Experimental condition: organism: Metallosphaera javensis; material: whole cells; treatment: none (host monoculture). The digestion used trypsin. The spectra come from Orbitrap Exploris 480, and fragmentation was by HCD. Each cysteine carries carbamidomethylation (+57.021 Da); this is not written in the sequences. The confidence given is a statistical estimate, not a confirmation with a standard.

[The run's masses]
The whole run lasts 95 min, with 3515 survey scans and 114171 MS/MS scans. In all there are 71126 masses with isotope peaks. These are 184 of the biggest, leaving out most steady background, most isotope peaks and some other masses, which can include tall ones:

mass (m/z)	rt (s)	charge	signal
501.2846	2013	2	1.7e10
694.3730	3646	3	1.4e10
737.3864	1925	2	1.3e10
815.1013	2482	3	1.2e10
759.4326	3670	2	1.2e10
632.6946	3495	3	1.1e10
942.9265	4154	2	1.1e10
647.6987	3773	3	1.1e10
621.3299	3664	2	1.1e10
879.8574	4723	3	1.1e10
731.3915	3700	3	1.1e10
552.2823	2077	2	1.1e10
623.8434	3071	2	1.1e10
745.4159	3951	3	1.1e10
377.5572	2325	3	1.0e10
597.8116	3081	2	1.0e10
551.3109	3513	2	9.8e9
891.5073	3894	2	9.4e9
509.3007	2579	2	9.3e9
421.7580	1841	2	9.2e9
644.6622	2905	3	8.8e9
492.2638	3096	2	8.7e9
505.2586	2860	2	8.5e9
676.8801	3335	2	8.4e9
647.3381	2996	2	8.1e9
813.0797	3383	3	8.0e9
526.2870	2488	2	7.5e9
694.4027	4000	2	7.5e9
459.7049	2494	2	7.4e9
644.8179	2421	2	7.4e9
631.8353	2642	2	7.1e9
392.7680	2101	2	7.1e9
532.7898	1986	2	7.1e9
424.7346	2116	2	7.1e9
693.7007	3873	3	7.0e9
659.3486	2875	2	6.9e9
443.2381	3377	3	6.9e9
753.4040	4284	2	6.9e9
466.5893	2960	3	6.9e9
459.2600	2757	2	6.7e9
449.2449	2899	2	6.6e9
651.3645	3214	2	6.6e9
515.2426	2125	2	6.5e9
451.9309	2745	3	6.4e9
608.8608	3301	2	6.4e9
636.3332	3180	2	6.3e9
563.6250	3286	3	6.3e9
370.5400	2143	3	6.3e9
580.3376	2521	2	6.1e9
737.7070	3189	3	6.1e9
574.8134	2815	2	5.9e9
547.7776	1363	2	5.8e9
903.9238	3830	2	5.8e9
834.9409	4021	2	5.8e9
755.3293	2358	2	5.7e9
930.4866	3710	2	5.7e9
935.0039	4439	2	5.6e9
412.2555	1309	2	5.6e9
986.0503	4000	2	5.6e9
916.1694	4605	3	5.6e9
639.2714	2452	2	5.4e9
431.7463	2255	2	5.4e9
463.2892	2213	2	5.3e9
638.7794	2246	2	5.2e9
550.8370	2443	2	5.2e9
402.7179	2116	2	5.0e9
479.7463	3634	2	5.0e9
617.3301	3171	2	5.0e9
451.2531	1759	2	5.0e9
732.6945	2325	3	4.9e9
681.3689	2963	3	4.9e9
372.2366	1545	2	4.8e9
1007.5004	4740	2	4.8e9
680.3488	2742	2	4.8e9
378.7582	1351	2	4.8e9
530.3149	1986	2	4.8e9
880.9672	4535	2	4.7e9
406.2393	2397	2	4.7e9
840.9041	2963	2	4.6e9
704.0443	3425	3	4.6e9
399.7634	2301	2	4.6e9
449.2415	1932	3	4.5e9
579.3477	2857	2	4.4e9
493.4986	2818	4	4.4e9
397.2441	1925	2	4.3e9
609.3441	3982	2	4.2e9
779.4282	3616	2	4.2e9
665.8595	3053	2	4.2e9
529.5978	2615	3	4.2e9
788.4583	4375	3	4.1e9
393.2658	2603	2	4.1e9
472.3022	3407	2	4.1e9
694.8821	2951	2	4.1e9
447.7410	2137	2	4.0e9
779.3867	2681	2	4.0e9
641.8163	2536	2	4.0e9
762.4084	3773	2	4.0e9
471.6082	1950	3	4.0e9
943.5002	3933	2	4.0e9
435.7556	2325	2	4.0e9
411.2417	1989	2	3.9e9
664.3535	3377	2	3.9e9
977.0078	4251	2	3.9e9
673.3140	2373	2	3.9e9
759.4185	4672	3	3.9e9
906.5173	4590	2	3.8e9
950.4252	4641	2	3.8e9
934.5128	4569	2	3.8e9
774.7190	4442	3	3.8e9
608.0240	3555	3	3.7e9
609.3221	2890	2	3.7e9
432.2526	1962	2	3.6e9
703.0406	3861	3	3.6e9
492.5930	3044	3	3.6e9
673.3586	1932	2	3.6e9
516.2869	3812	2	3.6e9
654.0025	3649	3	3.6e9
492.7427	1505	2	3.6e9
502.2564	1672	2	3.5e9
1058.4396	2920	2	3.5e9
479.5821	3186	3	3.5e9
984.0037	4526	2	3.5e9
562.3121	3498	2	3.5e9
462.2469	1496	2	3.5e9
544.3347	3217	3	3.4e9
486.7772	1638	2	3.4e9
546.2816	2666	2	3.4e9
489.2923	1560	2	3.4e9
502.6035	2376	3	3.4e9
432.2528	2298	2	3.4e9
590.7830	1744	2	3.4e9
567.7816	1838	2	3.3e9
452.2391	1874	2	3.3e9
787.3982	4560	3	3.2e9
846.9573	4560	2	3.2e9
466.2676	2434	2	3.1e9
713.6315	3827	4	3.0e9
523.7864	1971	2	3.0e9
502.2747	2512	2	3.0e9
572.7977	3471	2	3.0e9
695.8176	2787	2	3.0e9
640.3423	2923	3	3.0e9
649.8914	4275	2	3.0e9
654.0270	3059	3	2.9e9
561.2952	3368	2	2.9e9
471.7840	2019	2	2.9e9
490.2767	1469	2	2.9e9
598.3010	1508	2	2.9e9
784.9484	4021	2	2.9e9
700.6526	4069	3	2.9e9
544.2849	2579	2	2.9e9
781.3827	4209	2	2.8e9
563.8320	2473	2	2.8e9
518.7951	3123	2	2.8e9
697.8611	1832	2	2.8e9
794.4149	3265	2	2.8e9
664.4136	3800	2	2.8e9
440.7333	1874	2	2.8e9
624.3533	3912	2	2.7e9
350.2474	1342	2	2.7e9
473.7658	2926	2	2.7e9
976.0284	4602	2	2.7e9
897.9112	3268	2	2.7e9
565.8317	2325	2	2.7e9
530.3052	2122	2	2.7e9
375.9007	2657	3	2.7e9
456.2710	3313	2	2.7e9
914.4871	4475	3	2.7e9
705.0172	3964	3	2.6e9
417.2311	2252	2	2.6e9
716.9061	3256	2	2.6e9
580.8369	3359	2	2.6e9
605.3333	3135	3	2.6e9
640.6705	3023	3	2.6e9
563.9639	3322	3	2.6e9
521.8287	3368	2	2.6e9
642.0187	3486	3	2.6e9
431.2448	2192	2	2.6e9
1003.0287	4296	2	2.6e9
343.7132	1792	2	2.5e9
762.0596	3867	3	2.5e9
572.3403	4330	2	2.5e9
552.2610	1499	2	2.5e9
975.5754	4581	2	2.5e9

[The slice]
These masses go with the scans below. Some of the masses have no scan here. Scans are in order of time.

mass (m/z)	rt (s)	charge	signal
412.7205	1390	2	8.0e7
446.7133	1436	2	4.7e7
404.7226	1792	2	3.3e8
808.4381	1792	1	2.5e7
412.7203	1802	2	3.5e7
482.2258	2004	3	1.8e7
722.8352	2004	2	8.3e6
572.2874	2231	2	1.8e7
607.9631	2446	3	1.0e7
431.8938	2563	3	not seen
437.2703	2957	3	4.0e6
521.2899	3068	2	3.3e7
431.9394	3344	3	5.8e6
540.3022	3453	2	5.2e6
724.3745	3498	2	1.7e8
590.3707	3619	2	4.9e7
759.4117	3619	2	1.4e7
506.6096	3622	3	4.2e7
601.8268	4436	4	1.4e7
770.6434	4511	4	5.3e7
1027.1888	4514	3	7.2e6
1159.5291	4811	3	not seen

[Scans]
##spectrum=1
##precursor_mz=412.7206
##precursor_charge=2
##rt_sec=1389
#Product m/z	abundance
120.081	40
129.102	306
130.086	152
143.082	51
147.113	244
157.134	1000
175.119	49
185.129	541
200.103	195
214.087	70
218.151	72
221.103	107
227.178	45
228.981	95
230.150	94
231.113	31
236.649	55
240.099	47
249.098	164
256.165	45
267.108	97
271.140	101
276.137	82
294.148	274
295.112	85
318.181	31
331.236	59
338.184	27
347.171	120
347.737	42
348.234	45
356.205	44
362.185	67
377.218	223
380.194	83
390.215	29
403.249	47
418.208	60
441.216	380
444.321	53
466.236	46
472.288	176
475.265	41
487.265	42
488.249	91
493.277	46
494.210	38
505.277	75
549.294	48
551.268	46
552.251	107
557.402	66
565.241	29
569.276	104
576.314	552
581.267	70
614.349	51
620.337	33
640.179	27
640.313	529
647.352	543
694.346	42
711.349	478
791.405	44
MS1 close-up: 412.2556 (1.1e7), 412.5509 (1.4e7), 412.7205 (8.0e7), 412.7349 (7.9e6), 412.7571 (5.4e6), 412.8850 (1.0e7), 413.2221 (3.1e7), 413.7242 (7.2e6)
Potential peptides:
  LAAQFM[Oxidation]K	99%
Annotation: y1 = 147.113; y2 = 294.148; y3 = 441.216; y4 = 569.276; y5 = 640.313; y6 = 711.349; b2 = 185.129; b3 = 256.165; y1-H2O = 129.102; y1-NH3 = 130.086; y2-CH4SO = 230.150; y2-H2O = 276.137; y3-CH4SO = 377.218; y4-CH4SO = 505.277; y4-H2O = 551.268; y4-NH3 = 552.251; y5-CH4SO = 576.314; y6-CH4SO = 647.352; a2 = 157.134; internal AA = 143.082; internal AQ = 200.103; internal AAQ = 271.140; internal FM[Oxidation] = 295.112; internal AQF = 347.171; internal AAQF = 418.208; internal AQFM[Oxidation] = 494.210; imm F = 120.081
Another precursor seems to contribute: EHIILAK, 2+, precursor 412.26. Ions: y2 = 218.151; b2 = 267.108; y3 = 331.236; b3 = 380.194; y4 = 444.321; b4 = 493.277; y5 = 557.402

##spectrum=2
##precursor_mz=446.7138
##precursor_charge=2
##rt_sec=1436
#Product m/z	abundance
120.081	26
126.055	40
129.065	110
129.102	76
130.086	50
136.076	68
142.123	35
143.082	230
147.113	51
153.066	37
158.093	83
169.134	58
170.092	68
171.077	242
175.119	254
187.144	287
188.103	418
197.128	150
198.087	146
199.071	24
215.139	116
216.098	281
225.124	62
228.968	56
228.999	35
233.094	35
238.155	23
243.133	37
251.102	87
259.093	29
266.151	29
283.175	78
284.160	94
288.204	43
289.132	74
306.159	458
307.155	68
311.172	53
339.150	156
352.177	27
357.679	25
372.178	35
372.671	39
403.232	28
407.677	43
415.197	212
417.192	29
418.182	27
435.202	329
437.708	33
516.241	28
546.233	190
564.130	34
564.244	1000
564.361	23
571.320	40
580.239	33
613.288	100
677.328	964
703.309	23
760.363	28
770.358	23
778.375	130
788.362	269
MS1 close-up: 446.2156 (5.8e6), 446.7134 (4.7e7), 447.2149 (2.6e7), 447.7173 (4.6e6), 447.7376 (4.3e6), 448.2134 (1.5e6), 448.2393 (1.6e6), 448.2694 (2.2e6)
Potential peptides:
  NTLEEMR	99%
Annotation: y1 = 175.119; y2 = 306.159; y3 = 435.202; y4 = 564.244; y5 = 677.328; y6 = 778.375; b2 = 216.098; y1-NH3 = 158.093; y2-NH3 = 289.132; y3-H2O = 417.192; y4-H2O = 546.233; y6-H2O = 760.363; b2-H2O = 198.087; b2-NH3 = 199.071; b3-H2O = 311.172; a2 = 188.103; parent-H2O++ = 437.708; internal TL-CO = 187.144; internal TL-H2O = 197.128; internal TL = 215.139; internal LE-H2O = 225.124; internal LE = 243.133; internal EE = 259.093; internal LEE = 372.178

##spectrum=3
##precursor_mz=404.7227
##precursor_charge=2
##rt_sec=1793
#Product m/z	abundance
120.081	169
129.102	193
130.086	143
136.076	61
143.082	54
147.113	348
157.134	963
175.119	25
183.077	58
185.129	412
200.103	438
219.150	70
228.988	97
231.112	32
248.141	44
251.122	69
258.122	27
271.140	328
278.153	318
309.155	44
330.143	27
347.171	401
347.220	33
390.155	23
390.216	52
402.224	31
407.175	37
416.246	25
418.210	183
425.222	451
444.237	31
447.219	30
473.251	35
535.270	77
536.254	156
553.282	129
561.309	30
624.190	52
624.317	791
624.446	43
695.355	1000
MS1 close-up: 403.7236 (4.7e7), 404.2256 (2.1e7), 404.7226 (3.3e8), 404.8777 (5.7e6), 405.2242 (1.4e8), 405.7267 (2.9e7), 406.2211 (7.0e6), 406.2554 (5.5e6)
Against scan 1, the neutral mass is about 16.00 Da lighter. Shared peaks include scan 1's b2 and y1. Moved by the same mass: that scan's y2 to 278.153, y3 to 425.222, y4 to 553.282, y5 to 624.317, y6 to 695.355.
Potential peptides:
  LAAQFMK	99%
Annotation: y1 = 147.113; y2 = 278.153; y3 = 425.222; y4 = 553.282; y5 = 624.317; y6 = 695.355; b2 = 185.129; y1-H2O = 129.102; y1-NH3 = 130.086; y4-H2O = 535.270; y4-NH3 = 536.254; a2 = 157.134; internal AA = 143.082; internal AQ = 200.103; internal AAQ = 271.140; internal AQF = 347.171; internal QFM = 407.175; internal AAQF = 418.210; imm F = 120.081

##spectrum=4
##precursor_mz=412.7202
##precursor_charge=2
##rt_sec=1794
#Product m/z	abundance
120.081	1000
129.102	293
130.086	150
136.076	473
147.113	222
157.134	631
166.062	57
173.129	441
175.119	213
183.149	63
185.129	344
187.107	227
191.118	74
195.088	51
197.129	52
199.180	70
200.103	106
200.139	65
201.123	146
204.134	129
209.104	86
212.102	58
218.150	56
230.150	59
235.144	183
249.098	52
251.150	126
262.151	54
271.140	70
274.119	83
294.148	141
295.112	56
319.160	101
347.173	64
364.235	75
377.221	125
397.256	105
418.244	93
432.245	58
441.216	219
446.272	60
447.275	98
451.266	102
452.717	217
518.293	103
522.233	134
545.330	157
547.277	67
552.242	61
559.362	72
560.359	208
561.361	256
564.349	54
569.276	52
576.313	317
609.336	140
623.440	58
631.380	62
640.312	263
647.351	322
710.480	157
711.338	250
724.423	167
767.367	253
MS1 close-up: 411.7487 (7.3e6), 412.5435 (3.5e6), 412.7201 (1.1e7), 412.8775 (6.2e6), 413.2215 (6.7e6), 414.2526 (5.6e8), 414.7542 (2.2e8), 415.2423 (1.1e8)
The same precursor as scan 1, but 7 min later. The peaks in common include scan 1's b2, y1, y2, y3, y4 and y5.
Potential peptides:
  LAAQFM[Oxidation]K	99%
Annotation: y1 = 147.113; y2 = 294.148; y3 = 441.216; y4 = 569.276; y5 = 640.312; b2 = 185.129; y1-H2O = 129.102; y1-NH3 = 130.086; y2-CH4SO = 230.150; y3-CH4SO = 377.221; y5-CH4SO = 576.313; y6-CH4SO = 647.351; a2 = 157.134; internal AAQ = 271.140; internal AQF = 347.173; imm F = 120.081

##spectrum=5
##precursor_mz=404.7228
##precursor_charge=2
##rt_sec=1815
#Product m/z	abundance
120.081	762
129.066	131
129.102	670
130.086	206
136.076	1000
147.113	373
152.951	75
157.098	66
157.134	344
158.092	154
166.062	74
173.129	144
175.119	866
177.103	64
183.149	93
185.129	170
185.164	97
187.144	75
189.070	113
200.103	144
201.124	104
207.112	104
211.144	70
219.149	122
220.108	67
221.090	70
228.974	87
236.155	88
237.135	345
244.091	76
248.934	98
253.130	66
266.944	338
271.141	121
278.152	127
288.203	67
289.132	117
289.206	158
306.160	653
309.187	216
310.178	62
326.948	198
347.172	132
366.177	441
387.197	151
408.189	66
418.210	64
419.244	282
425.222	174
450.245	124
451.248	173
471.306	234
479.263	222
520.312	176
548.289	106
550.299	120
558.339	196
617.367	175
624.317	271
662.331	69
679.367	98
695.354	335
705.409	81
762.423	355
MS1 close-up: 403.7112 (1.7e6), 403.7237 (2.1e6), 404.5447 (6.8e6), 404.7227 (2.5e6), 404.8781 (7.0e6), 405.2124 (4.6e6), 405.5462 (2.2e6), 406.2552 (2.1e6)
The same precursor as scan 3 and at about the same time. Recurring here: that scan's b2, y1, y2, y3, y5 and y6.
Potential peptides:
  LAAQFMK	98%
Annotation: y1 = 147.113; y2 = 278.152; y3 = 425.222; y5 = 624.317; y6 = 695.354; b2 = 185.129; b6 = 662.331; y1-H2O = 129.102; y1-NH3 = 130.086; y3-NH3 = 408.189; a2 = 157.134; internal AAQ = 271.141; internal AQF = 347.172; internal AAQF = 418.210; imm F = 120.081

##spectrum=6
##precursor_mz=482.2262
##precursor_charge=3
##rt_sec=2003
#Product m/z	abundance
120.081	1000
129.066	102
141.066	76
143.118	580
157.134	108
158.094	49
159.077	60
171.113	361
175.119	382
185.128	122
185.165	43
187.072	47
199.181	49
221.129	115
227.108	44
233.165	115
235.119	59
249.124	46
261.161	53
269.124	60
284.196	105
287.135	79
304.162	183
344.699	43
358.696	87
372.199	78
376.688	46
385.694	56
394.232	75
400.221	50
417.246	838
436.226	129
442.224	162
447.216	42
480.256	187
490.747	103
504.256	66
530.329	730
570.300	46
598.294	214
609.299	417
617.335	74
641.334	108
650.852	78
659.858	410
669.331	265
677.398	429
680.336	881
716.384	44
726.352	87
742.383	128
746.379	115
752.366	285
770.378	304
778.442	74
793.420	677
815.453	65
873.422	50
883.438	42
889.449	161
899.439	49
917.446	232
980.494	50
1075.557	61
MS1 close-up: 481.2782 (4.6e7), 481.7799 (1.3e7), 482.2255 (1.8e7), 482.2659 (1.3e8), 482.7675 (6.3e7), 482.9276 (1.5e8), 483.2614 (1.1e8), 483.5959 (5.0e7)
Potential peptides:
  ADMFPHELSGGQR	99%
Annotation: y1 = 175.119; y5 = 504.256; y6 = 617.335; y7 = 746.379; y8 = 883.438; y8++ = 442.224; y9 = 980.494; y9++ = 490.747; b2 = 187.072; y1-NH3 = 158.094; a2 = 159.077; imm F = 120.081
Another precursor seems to contribute: GASRPEATFIIER, 3+, precursor 482.93. Ions: b2 = 129.066; y2 = 304.162; b4 = 372.199; y3 = 417.246; y4 = 530.329; b6 = 598.294; b7 = 669.331; y5 = 677.398; b8 = 770.378; y6 = 778.442; b9 = 917.446

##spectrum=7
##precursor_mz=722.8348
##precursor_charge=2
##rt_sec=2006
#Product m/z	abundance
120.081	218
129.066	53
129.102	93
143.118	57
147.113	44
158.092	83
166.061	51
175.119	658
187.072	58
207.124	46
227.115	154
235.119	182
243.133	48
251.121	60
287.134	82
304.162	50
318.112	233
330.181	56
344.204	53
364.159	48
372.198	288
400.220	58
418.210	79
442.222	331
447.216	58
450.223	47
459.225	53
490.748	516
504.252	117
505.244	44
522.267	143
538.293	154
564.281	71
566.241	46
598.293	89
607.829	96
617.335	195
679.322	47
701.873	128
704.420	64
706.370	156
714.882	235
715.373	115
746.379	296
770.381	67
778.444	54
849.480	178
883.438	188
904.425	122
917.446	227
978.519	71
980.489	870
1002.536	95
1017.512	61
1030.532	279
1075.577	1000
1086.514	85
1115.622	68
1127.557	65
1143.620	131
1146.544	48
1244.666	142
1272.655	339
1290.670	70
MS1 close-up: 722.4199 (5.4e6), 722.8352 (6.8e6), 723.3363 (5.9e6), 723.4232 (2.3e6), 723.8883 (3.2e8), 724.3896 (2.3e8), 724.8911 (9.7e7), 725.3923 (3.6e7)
The same neutral mass as scan 6, at another charge and at about the same time. Shared peaks include scan 6's y1, y5, y6, y7, y8, y8++, y9 and y9++.
Potential peptides:
  ADMFPHELSGGQR	99%
Annotation: y1 = 175.119; y5 = 504.252; y6 = 617.335; y7 = 746.379; y8 = 883.438; y8++ = 442.222; y9 = 980.489; y9++ = 490.748; y10 = 1127.557; y10++ = 564.281; b2 = 187.072; b3 = 318.112; y1-NH3 = 158.092; internal PHE = 364.159; imm F = 120.081

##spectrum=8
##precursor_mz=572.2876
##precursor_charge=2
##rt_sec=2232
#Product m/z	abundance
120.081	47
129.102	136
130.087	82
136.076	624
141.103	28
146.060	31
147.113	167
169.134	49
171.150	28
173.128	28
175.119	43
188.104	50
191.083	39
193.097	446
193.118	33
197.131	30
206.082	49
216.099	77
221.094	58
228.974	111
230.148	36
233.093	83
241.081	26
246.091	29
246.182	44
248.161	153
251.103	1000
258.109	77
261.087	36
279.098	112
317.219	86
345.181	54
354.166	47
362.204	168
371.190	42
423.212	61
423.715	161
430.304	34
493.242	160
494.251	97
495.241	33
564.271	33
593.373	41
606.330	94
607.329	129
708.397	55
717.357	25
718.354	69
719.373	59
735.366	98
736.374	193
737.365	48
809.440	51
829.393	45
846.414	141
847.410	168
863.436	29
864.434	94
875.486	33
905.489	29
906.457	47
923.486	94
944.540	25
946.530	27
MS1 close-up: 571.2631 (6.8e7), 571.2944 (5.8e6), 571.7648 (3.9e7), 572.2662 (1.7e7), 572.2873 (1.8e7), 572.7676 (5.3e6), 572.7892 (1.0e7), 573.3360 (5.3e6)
Potential peptides:
  GYNTDYLAVK	99%
Annotation: y1 = 147.113; y2 = 246.182; y3 = 317.219; y4 = 430.304; y5 = 593.373; y6 = 708.397; y7 = 809.440; y8 = 923.486; b2 = 221.094; y1-H2O = 129.102; y1-NH3 = 130.087; y8-NH3 = 906.457; a2 = 193.097; imm Y = 136.076
Another precursor seems to contribute: DYQELMNTK, 2+, precursor 571.26. Ions: y2 = 248.161; b2 = 279.098; y3 = 362.204; y4 = 493.242; y5 = 606.330; y7 = 863.436

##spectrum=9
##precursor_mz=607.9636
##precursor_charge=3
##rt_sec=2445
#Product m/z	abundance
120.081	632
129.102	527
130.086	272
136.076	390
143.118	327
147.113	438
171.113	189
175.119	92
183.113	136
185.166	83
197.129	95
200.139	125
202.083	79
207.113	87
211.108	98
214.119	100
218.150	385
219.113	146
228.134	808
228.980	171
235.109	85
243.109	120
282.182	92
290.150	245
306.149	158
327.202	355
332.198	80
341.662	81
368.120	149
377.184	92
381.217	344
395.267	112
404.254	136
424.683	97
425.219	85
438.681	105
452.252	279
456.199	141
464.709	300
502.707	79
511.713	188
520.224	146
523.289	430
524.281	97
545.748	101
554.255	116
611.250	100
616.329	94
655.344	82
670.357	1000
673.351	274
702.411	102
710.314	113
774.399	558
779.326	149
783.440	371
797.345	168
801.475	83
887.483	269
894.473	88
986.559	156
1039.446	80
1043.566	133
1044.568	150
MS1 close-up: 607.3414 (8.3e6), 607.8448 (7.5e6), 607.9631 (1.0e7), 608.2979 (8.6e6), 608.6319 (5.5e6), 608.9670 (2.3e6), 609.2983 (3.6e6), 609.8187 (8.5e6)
Potential peptides: no peptide assigned

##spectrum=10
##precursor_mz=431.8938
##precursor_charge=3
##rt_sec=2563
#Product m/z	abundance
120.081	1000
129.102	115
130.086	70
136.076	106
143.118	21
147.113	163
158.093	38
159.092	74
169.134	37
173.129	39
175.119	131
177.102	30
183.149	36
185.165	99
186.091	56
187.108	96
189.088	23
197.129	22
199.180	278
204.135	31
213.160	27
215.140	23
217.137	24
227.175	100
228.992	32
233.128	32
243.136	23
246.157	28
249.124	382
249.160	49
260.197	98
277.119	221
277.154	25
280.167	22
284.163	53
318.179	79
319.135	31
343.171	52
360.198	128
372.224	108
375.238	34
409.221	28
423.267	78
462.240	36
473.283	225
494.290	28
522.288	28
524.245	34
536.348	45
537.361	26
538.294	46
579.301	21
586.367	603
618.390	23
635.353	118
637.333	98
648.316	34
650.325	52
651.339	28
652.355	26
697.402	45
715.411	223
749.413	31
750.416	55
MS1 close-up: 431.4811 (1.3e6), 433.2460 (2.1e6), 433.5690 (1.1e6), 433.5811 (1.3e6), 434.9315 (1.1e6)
Potential peptides: no confident match

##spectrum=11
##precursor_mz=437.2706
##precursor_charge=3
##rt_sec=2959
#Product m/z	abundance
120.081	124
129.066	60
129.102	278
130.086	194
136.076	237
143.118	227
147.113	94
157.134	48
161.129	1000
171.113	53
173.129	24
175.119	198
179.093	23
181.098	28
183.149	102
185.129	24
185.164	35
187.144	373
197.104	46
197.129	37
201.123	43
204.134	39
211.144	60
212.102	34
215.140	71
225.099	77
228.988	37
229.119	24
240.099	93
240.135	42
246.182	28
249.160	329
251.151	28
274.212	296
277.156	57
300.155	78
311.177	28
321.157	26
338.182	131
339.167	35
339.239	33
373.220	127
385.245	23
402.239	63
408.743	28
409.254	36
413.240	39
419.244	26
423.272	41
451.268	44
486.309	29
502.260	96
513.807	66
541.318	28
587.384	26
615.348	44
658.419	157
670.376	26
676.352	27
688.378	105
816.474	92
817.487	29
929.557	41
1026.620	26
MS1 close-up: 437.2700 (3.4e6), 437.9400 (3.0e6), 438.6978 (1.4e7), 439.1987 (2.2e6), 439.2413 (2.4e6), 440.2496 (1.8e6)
Potential peptides:
  LGIPLKW[Oxidation]IPTR	90%
Annotation: y1 = 175.119; y3 = 373.220; y4 = 486.309; y5 = 688.378; y6 = 816.474; y6++ = 408.743; y7 = 929.557; y8 = 1026.620; y8++ = 513.807; b2 = 171.113; a2 = 143.118

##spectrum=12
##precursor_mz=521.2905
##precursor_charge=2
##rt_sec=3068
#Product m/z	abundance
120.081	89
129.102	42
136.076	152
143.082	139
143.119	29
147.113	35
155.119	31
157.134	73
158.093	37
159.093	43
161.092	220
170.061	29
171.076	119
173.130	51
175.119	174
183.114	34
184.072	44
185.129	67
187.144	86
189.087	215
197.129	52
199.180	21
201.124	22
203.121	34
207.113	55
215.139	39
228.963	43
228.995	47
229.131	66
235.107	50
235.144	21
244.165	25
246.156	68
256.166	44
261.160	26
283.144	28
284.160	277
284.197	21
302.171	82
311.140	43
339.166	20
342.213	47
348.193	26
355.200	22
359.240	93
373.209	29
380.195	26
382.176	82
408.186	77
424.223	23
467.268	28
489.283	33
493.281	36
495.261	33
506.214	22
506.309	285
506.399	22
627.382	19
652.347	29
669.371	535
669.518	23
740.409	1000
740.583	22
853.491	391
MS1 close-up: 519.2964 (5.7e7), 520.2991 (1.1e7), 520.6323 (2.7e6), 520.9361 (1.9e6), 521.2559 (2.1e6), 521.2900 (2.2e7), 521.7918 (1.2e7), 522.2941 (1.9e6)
Potential peptides:
  STIAYFLAR	99%
Annotation: y1 = 175.119; y2 = 246.156; y3 = 359.240; y4 = 506.309; y5 = 669.371; y6 = 740.409; y7 = 853.491; b2 = 189.087; b3 = 302.171; b4 = 373.209; y1-NH3 = 158.093; y2-NH3 = 229.131; y3-NH3 = 342.213; y4-NH3 = 489.283; y5-NH3 = 652.347; b2-H2O = 171.076; b3-H2O = 284.160; b4-H2O = 355.200; a2 = 161.092; internal IA-CO = 157.134; internal IA = 185.129; internal TI-CO = 187.144; internal TI-H2O = 197.129; internal AY-CO = 207.113; internal TI = 215.139; internal AY = 235.107; internal FL = 261.160; internal YF-CO = 283.144; internal YF = 311.140; internal IAY = 348.193; internal AYF = 382.176; internal YFL = 424.223; internal IAYF = 495.261; imm F = 120.081; imm Y = 136.076

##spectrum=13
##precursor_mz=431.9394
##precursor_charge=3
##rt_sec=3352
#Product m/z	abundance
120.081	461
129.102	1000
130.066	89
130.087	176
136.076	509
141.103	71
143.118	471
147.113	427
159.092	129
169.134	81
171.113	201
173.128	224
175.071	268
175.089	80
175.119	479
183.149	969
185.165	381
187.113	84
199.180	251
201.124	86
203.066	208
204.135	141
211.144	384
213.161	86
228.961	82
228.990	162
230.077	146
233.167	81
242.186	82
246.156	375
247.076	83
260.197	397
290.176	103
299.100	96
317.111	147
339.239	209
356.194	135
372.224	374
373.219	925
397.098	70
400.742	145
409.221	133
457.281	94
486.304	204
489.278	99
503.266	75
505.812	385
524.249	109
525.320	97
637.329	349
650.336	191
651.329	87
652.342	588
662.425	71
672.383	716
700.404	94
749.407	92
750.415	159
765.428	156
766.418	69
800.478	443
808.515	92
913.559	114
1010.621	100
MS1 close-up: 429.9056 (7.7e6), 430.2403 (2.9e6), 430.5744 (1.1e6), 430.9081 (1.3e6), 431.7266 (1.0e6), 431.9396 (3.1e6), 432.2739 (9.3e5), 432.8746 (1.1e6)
Against scan 11, this peptide measures about 15.99 Da lighter. The peaks in common include scan 11's b2, y1, y3 and y4. Moved by the same mass, divided by the ion's charge: scan 11's y5 to 672.383, y6 to 800.478, y6++ to 400.742, y7 to 913.559, y8 to 1010.621.
Potential peptides:
  LGIPLKWIPTR	99%
Annotation: y1 = 175.119; y3 = 373.219; y3++ = 187.113; y4 = 486.304; y5 = 672.383; y6 = 800.478; y6++ = 400.742; y7 = 913.559; y7++ = 457.281; y8 = 1010.621; y8++ = 505.812; b2 = 171.113; b7 = 808.515; y3-NH3 = 356.194; a2 = 143.118; internal PLK = 339.239; internal PLKW = 525.320; imm W = 159.092

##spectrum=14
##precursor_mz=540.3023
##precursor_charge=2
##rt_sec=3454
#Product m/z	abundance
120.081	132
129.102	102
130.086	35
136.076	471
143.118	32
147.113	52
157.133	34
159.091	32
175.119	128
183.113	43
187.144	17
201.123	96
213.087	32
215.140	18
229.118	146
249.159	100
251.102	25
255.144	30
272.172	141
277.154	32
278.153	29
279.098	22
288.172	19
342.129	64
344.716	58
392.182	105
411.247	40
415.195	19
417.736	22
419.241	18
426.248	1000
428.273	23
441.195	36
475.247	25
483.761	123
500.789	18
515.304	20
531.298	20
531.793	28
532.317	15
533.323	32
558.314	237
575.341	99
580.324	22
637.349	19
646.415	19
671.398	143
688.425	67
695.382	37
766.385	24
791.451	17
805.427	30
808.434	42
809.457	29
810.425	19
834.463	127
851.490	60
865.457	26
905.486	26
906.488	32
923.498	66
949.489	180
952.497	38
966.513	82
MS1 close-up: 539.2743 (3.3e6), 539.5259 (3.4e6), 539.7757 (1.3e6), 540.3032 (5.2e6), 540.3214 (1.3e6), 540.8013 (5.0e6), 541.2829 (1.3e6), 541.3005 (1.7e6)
Potential peptides:
  LDYLFRPR	99%
Annotation: y1 = 175.119; y2 = 272.172; y3 = 428.273; y4 = 575.341; y4++ = 288.172; y5 = 688.425; y5++ = 344.716; y6 = 851.490; y6++ = 426.248; y7 = 966.513; y7++ = 483.761; b2 = 229.118; b3 = 392.182; b6 = 808.434; b7 = 905.486; y2-NH3 = 255.144; y3-NH3 = 411.247; y4-NH3 = 558.314; y5-NH3 = 671.398; y6-NH3 = 834.463; y6-NH3++ = 417.736; y7-NH3 = 949.489; y7-NH3++ = 475.247; a2 = 201.123; parent-H2O++ = 531.298; parent-NH3++ = 531.793; internal YL-CO = 249.159; internal DY-CO = 251.102; internal YL = 277.154; internal DY = 279.098; internal YLFR = 580.324; imm F = 120.081; imm Y = 136.076

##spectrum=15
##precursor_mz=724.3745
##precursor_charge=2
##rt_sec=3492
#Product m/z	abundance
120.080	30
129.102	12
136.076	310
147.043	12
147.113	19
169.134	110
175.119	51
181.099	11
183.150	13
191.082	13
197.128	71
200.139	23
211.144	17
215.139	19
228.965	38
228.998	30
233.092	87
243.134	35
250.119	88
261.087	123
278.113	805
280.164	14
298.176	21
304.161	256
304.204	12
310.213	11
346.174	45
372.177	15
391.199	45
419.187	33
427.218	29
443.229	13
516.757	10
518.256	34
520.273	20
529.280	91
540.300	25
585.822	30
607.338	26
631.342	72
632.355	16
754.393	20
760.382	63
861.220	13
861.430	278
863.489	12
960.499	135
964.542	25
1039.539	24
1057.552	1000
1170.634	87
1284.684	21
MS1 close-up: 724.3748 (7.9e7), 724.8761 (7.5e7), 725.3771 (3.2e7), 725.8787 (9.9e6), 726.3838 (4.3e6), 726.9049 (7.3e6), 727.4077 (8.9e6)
Potential peptides:
  YNLPVTELVDER	99%
Annotation: y1 = 175.119; y2 = 304.161; y3 = 419.187; y4 = 518.256; y5 = 631.342; y6 = 760.382; y7 = 861.430; y8 = 960.499; y9 = 1057.552; y9++ = 529.280; y10 = 1170.634; y10++ = 585.822; y11 = 1284.684; b2 = 278.113; b3 = 391.199; y9-H2O = 1039.539; y9-H2O++ = 520.273; b2-NH3 = 261.087; a2 = 250.119; internal PV-CO = 169.134; internal LP-CO = 183.150; internal PV = 197.128; internal LP = 211.144; internal EL-CO = 215.139; internal EL = 243.134; internal PVT-H2O = 280.164; internal PVT = 298.176; internal LPV = 310.213; internal PVTE = 427.218; internal PVTEL = 540.300; imm Y = 136.076

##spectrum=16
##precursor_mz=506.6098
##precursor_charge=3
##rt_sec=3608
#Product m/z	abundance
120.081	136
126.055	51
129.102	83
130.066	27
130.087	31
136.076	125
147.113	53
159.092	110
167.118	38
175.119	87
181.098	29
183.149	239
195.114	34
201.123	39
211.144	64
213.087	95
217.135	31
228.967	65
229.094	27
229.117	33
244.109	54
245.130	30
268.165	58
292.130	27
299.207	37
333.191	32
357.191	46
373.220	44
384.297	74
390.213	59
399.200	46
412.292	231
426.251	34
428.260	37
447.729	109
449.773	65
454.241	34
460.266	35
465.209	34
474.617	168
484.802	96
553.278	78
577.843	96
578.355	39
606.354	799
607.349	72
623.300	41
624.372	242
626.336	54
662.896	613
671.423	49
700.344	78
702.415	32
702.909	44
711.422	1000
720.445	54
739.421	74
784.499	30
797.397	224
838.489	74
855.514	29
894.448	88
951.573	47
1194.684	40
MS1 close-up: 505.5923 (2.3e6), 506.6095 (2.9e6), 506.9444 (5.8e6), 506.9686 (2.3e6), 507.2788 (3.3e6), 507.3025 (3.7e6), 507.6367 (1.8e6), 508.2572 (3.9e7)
Potential peptides:
  KGLIPDPPFYGWK	99%
Annotation: y1 = 147.113; y2 = 333.191; y3 = 390.213; y4 = 553.278; y5 = 700.344; y6 = 797.397; y6++ = 399.200; y7 = 894.448; y7++ = 447.729; b3 = 299.207; b4 = 412.292; b6 = 624.372; y1-H2O = 129.102; y1-NH3 = 130.087; b6-H2O = 606.354; b6-NH3 = 607.349; a4 = 384.297; imm F = 120.081; imm Y = 136.076; imm W = 159.092

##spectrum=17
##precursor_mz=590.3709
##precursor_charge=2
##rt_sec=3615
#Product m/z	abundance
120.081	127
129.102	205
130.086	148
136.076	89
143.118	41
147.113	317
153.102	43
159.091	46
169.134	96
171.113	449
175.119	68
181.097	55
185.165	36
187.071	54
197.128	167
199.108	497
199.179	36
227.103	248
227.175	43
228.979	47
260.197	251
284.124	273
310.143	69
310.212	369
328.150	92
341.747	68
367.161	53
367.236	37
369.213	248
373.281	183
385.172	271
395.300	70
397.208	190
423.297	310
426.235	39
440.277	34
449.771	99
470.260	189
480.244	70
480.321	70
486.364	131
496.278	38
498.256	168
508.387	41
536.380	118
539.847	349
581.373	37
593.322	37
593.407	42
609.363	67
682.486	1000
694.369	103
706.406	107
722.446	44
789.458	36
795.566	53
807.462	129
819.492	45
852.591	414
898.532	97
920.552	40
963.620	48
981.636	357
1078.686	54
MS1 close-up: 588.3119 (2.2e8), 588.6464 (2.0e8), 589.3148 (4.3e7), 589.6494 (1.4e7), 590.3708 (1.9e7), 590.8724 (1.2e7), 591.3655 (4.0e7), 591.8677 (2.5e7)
Potential peptides:
  TPEGIPVIILK	99%
Annotation: y1 = 147.113; y2 = 260.197; y3 = 373.281; y4 = 486.364; y6 = 682.486; y6++ = 341.747; y7 = 795.566; y8 = 852.591; y9 = 981.636; y10 = 1078.686; y10++ = 539.847; b2 = 199.108; b3 = 328.150; b4 = 385.172; b5 = 498.256; b8 = 807.462; b9 = 920.552; y1-H2O = 129.102; y1-NH3 = 130.086; y9-H2O = 963.620; b2-H2O = 181.097; b3-H2O = 310.143; b4-H2O = 367.161; b5-H2O = 480.244; b8-H2O = 789.458; a2 = 171.113; a5 = 470.260; internal PV-CO = 169.134; internal EG = 187.071; internal PV = 197.128; internal II-CO = 199.179; internal PE = 227.103; internal II = 227.175; internal PEG = 284.124; internal IPV = 310.212; internal GIPV = 367.236; internal PEGI = 397.208; internal IPVI = 423.297; internal PVIIL = 536.380

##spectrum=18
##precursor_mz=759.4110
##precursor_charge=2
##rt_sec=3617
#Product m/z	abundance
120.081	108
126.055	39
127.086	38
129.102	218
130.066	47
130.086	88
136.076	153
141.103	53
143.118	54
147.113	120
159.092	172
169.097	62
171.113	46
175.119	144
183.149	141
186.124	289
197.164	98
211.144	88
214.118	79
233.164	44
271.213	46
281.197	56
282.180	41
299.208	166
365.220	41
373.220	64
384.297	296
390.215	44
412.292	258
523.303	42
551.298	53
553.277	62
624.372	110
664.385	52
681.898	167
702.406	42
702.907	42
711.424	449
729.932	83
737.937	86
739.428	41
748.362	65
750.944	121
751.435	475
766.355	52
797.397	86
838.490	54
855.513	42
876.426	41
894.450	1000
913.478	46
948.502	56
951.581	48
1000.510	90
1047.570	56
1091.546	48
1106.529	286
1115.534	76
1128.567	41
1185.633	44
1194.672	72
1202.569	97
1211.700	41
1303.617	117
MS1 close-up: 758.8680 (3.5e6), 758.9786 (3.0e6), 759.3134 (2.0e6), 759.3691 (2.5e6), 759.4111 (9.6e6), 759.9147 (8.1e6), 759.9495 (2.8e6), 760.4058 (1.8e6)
The same neutral mass as scan 16, at another charge and at about the same time. Shared peaks include scan 16's b3, b4, b6, y1, y3, y4, y6 and y7.
Potential peptides:
  KGLIPDPPFYGWK	99%
Annotation: y1 = 147.113; y3 = 390.215; y4 = 553.277; y6 = 797.397; y7 = 894.450; y9 = 1106.529; b2 = 186.124; b3 = 299.208; b4 = 412.292; b6 = 624.372; b11 = 1185.633; y1-H2O = 129.102; y1-NH3 = 130.086; b2-NH3 = 169.097; b3-H2O = 281.197; b3-NH3 = 282.180; a3 = 271.213; a4 = 384.297; internal GL-CO = 143.118; internal GL = 171.113; internal IP-CO = 183.149; internal IP = 211.144; imm F = 120.081; imm Y = 136.076; imm W = 159.092

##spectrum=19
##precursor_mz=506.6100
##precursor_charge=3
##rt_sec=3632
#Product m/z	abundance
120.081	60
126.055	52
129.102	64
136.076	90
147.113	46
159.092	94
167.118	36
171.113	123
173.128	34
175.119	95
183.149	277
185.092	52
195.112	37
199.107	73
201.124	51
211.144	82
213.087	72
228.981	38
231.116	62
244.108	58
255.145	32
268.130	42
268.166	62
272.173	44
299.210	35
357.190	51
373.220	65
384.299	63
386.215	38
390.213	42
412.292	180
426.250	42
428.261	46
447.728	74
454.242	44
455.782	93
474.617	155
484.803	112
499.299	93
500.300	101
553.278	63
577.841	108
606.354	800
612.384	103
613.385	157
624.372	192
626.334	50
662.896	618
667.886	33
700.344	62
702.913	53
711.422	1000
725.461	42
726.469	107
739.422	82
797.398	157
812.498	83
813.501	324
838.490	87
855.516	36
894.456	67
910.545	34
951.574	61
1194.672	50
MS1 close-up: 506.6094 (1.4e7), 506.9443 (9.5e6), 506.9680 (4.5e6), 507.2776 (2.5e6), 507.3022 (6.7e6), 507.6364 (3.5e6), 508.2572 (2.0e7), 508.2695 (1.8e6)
Same precursor as scan 16 and at about the same time. Recurring here: that scan's b6, y1, y3, y4, y5, y6, y7 and y7++.
Potential peptides:
  KGLIPDPPFYGWK	99%
Annotation: y1 = 147.113; y3 = 390.213; y4 = 553.278; y5 = 700.344; y6 = 797.398; y7 = 894.456; y7++ = 447.728; b3 = 299.210; b4 = 412.292; b6 = 624.372; y1-H2O = 129.102; b6-H2O = 606.354; a4 = 384.299; imm F = 120.081; imm Y = 136.076; imm W = 159.092

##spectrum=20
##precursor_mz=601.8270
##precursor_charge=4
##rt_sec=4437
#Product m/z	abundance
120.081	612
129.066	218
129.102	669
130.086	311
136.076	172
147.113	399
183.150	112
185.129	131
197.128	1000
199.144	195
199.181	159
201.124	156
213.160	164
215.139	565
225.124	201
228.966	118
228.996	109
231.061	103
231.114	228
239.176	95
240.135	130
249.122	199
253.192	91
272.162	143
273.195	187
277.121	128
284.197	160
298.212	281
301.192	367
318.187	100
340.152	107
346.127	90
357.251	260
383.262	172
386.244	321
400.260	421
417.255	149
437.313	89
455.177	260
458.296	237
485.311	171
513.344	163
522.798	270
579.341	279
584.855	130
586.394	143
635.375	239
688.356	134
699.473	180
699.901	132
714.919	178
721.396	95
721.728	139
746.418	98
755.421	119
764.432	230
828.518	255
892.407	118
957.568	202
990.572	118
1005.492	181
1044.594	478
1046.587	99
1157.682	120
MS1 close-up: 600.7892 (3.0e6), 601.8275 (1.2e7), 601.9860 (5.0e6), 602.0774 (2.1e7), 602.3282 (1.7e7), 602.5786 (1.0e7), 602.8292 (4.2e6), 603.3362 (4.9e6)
Potential peptides:
  EIDDFEKVSALLSEELKTPIK	99%
Annotation: y1 = 147.113; y3 = 357.251; y4 = 458.296; y5 = 586.394; y6 = 699.473; y7 = 828.518; y8 = 957.568; y9 = 1044.594; y9++ = 522.798; y10 = 1157.682; y10++ = 579.341; y13++ = 714.919; y19+++ = 721.396; y1-H2O = 129.102; y1-NH3 = 130.086; b2-H2O = 225.124; b3-H2O = 340.152; b4-H2O = 455.177; a2 = 215.139; internal SAL = 272.162; internal ALL = 298.212; internal SEE = 346.127; imm F = 120.081; y19+++ isotope = 721.728

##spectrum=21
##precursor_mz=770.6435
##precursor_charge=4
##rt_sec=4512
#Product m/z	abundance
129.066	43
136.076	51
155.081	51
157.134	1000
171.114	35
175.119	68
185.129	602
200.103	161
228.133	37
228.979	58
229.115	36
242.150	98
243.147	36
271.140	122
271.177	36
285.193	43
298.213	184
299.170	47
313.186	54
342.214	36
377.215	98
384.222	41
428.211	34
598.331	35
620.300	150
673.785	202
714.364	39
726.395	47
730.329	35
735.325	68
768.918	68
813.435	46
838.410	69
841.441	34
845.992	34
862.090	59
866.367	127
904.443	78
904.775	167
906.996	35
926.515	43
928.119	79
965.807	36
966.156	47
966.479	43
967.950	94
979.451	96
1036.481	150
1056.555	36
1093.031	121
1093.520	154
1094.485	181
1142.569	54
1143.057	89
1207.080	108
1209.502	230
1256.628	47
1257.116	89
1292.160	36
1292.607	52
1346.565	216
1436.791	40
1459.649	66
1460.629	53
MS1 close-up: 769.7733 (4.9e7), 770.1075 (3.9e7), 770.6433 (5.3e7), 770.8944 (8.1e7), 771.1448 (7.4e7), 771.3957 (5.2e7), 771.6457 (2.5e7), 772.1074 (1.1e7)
Potential peptides:
  AILAGAAVEVLHNFTLIHDDIMDQDTTR	99%
Annotation: y1 = 175.119; y3 = 377.215; y5 = 620.300; y6 = 735.325; y7 = 866.367; y8 = 979.451; y9 = 1094.485; y10 = 1209.502; y11 = 1346.565; y11++ = 673.785; y12 = 1459.649; y12++ = 730.329; y16++ = 967.950; y17++ = 1036.481; y18++ = 1093.031; y20++ = 1207.080; y24+++ = 904.443; y25+++ = 928.119; y26+++ = 965.807; b2 = 185.129; b3 = 298.213; a2 = 157.134; internal AG = 129.066; internal AV = 171.114; internal AGA = 200.103; internal LAG = 242.150; internal AGAA = 271.140; internal GAAV = 299.170; internal LAGA = 313.186; y24+++ isotope = 904.775

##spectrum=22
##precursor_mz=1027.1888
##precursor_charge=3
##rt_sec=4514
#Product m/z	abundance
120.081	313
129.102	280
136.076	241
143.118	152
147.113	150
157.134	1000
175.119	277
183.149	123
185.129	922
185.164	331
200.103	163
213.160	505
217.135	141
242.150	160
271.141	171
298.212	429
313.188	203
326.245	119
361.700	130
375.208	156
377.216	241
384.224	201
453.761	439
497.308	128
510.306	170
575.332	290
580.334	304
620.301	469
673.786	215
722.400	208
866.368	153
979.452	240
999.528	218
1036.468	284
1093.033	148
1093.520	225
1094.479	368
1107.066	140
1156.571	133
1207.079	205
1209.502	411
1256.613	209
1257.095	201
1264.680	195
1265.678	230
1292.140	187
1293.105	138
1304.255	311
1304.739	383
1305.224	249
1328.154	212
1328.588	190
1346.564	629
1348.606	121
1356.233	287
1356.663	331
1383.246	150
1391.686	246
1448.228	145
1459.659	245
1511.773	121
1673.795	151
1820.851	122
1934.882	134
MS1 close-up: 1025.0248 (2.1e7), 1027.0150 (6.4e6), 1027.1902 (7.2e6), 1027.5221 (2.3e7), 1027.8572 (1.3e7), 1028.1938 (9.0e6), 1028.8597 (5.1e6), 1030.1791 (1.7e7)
The same neutral mass as scan 21, in a different charge state and at about the same time. The peaks in common include that scan's y9, y10, y11, y11++, y12, y17++, y18++ and y20++.
Potential peptides:
  AILAGAAVEVLHNFTLIHDDIMDQDTTR	99%
Annotation: y1 = 175.119; y3 = 377.216; y5 = 620.301; y7 = 866.368; y8 = 979.452; y9 = 1094.479; y10 = 1209.502; y11 = 1346.564; y11++ = 673.786; y12 = 1459.659; y14 = 1673.795; y15 = 1820.851; y16 = 1934.882; y17++ = 1036.468; y18++ = 1093.033; y20++ = 1207.079; y21++ = 1256.613; y22++ = 1292.140; y25++ = 1391.686; y26++ = 1448.228; b2 = 185.129; b3 = 298.212; b6 = 497.308; a2 = 157.134; internal VL-CO = 185.164; internal AGA = 200.103; internal VL = 213.160; internal LAG = 242.150; internal AGAA = 271.141; internal LAGA = 313.188; imm F = 120.081

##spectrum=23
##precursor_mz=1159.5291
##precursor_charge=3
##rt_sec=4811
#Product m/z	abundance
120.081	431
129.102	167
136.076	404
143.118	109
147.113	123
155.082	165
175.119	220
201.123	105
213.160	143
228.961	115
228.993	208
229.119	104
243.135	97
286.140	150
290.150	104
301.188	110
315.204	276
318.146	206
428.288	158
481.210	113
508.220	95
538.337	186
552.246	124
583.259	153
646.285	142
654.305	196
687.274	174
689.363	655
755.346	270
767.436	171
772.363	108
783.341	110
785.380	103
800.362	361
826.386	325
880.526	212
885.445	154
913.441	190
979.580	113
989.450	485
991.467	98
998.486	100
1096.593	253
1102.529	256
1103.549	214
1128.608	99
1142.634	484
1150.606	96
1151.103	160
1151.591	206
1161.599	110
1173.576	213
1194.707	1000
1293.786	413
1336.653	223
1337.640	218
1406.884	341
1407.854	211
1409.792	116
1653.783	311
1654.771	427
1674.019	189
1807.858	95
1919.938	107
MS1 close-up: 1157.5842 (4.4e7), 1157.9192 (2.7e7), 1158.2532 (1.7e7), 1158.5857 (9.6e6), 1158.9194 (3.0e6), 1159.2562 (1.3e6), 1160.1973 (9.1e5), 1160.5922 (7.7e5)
Potential peptides:
  AGNYFWEFENFGLTFPGYYALYATAYMNK[Formyl]	35%
  anything else	65%
Annotation: y4 = 583.259; y5 = 654.305; y6 = 755.346; y7 = 826.386; y8 = 989.450; y9 = 1102.529; y10 = 1173.576; y11 = 1336.653; y14 = 1653.783; internal PGY = 318.146; internal PGYY = 481.210; imm F = 120.081; imm Y = 136.076

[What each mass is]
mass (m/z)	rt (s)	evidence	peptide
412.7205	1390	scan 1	LAAQFM[Oxidation]K
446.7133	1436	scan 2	NTLEEMR
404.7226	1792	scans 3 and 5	LAAQFMK
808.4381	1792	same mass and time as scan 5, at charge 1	LAAQFMK
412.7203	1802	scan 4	LAAQFM[Oxidation]K
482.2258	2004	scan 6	ADMFPHELSGGQR
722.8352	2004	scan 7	ADMFPHELSGGQR
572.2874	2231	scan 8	GYNTDYLAVK
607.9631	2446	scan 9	unknown
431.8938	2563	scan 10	unknown
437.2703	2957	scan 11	LGIPLKW[Oxidation]IPTR
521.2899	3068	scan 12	STIAYFLAR
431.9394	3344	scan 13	LGIPLKWIPTR
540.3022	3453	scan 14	LDYLFRPR
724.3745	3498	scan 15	YNLPVTELVDER
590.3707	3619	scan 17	TPEGIPVIILK
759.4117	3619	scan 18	KGLIPDPPFYGWK
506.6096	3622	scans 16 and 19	KGLIPDPPFYGWK
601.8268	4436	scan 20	EIDDFEKVSALLSEELKTPIK
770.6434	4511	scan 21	AILAGAAVEVLHNFTLIHDDIMDQDTTR
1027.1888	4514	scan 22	AILAGAAVEVLHNFTLIHDDIMDQDTTR
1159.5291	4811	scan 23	AGNYFWEFENFGLTFPGYYALYATAYMNK[Formyl] (only a guess)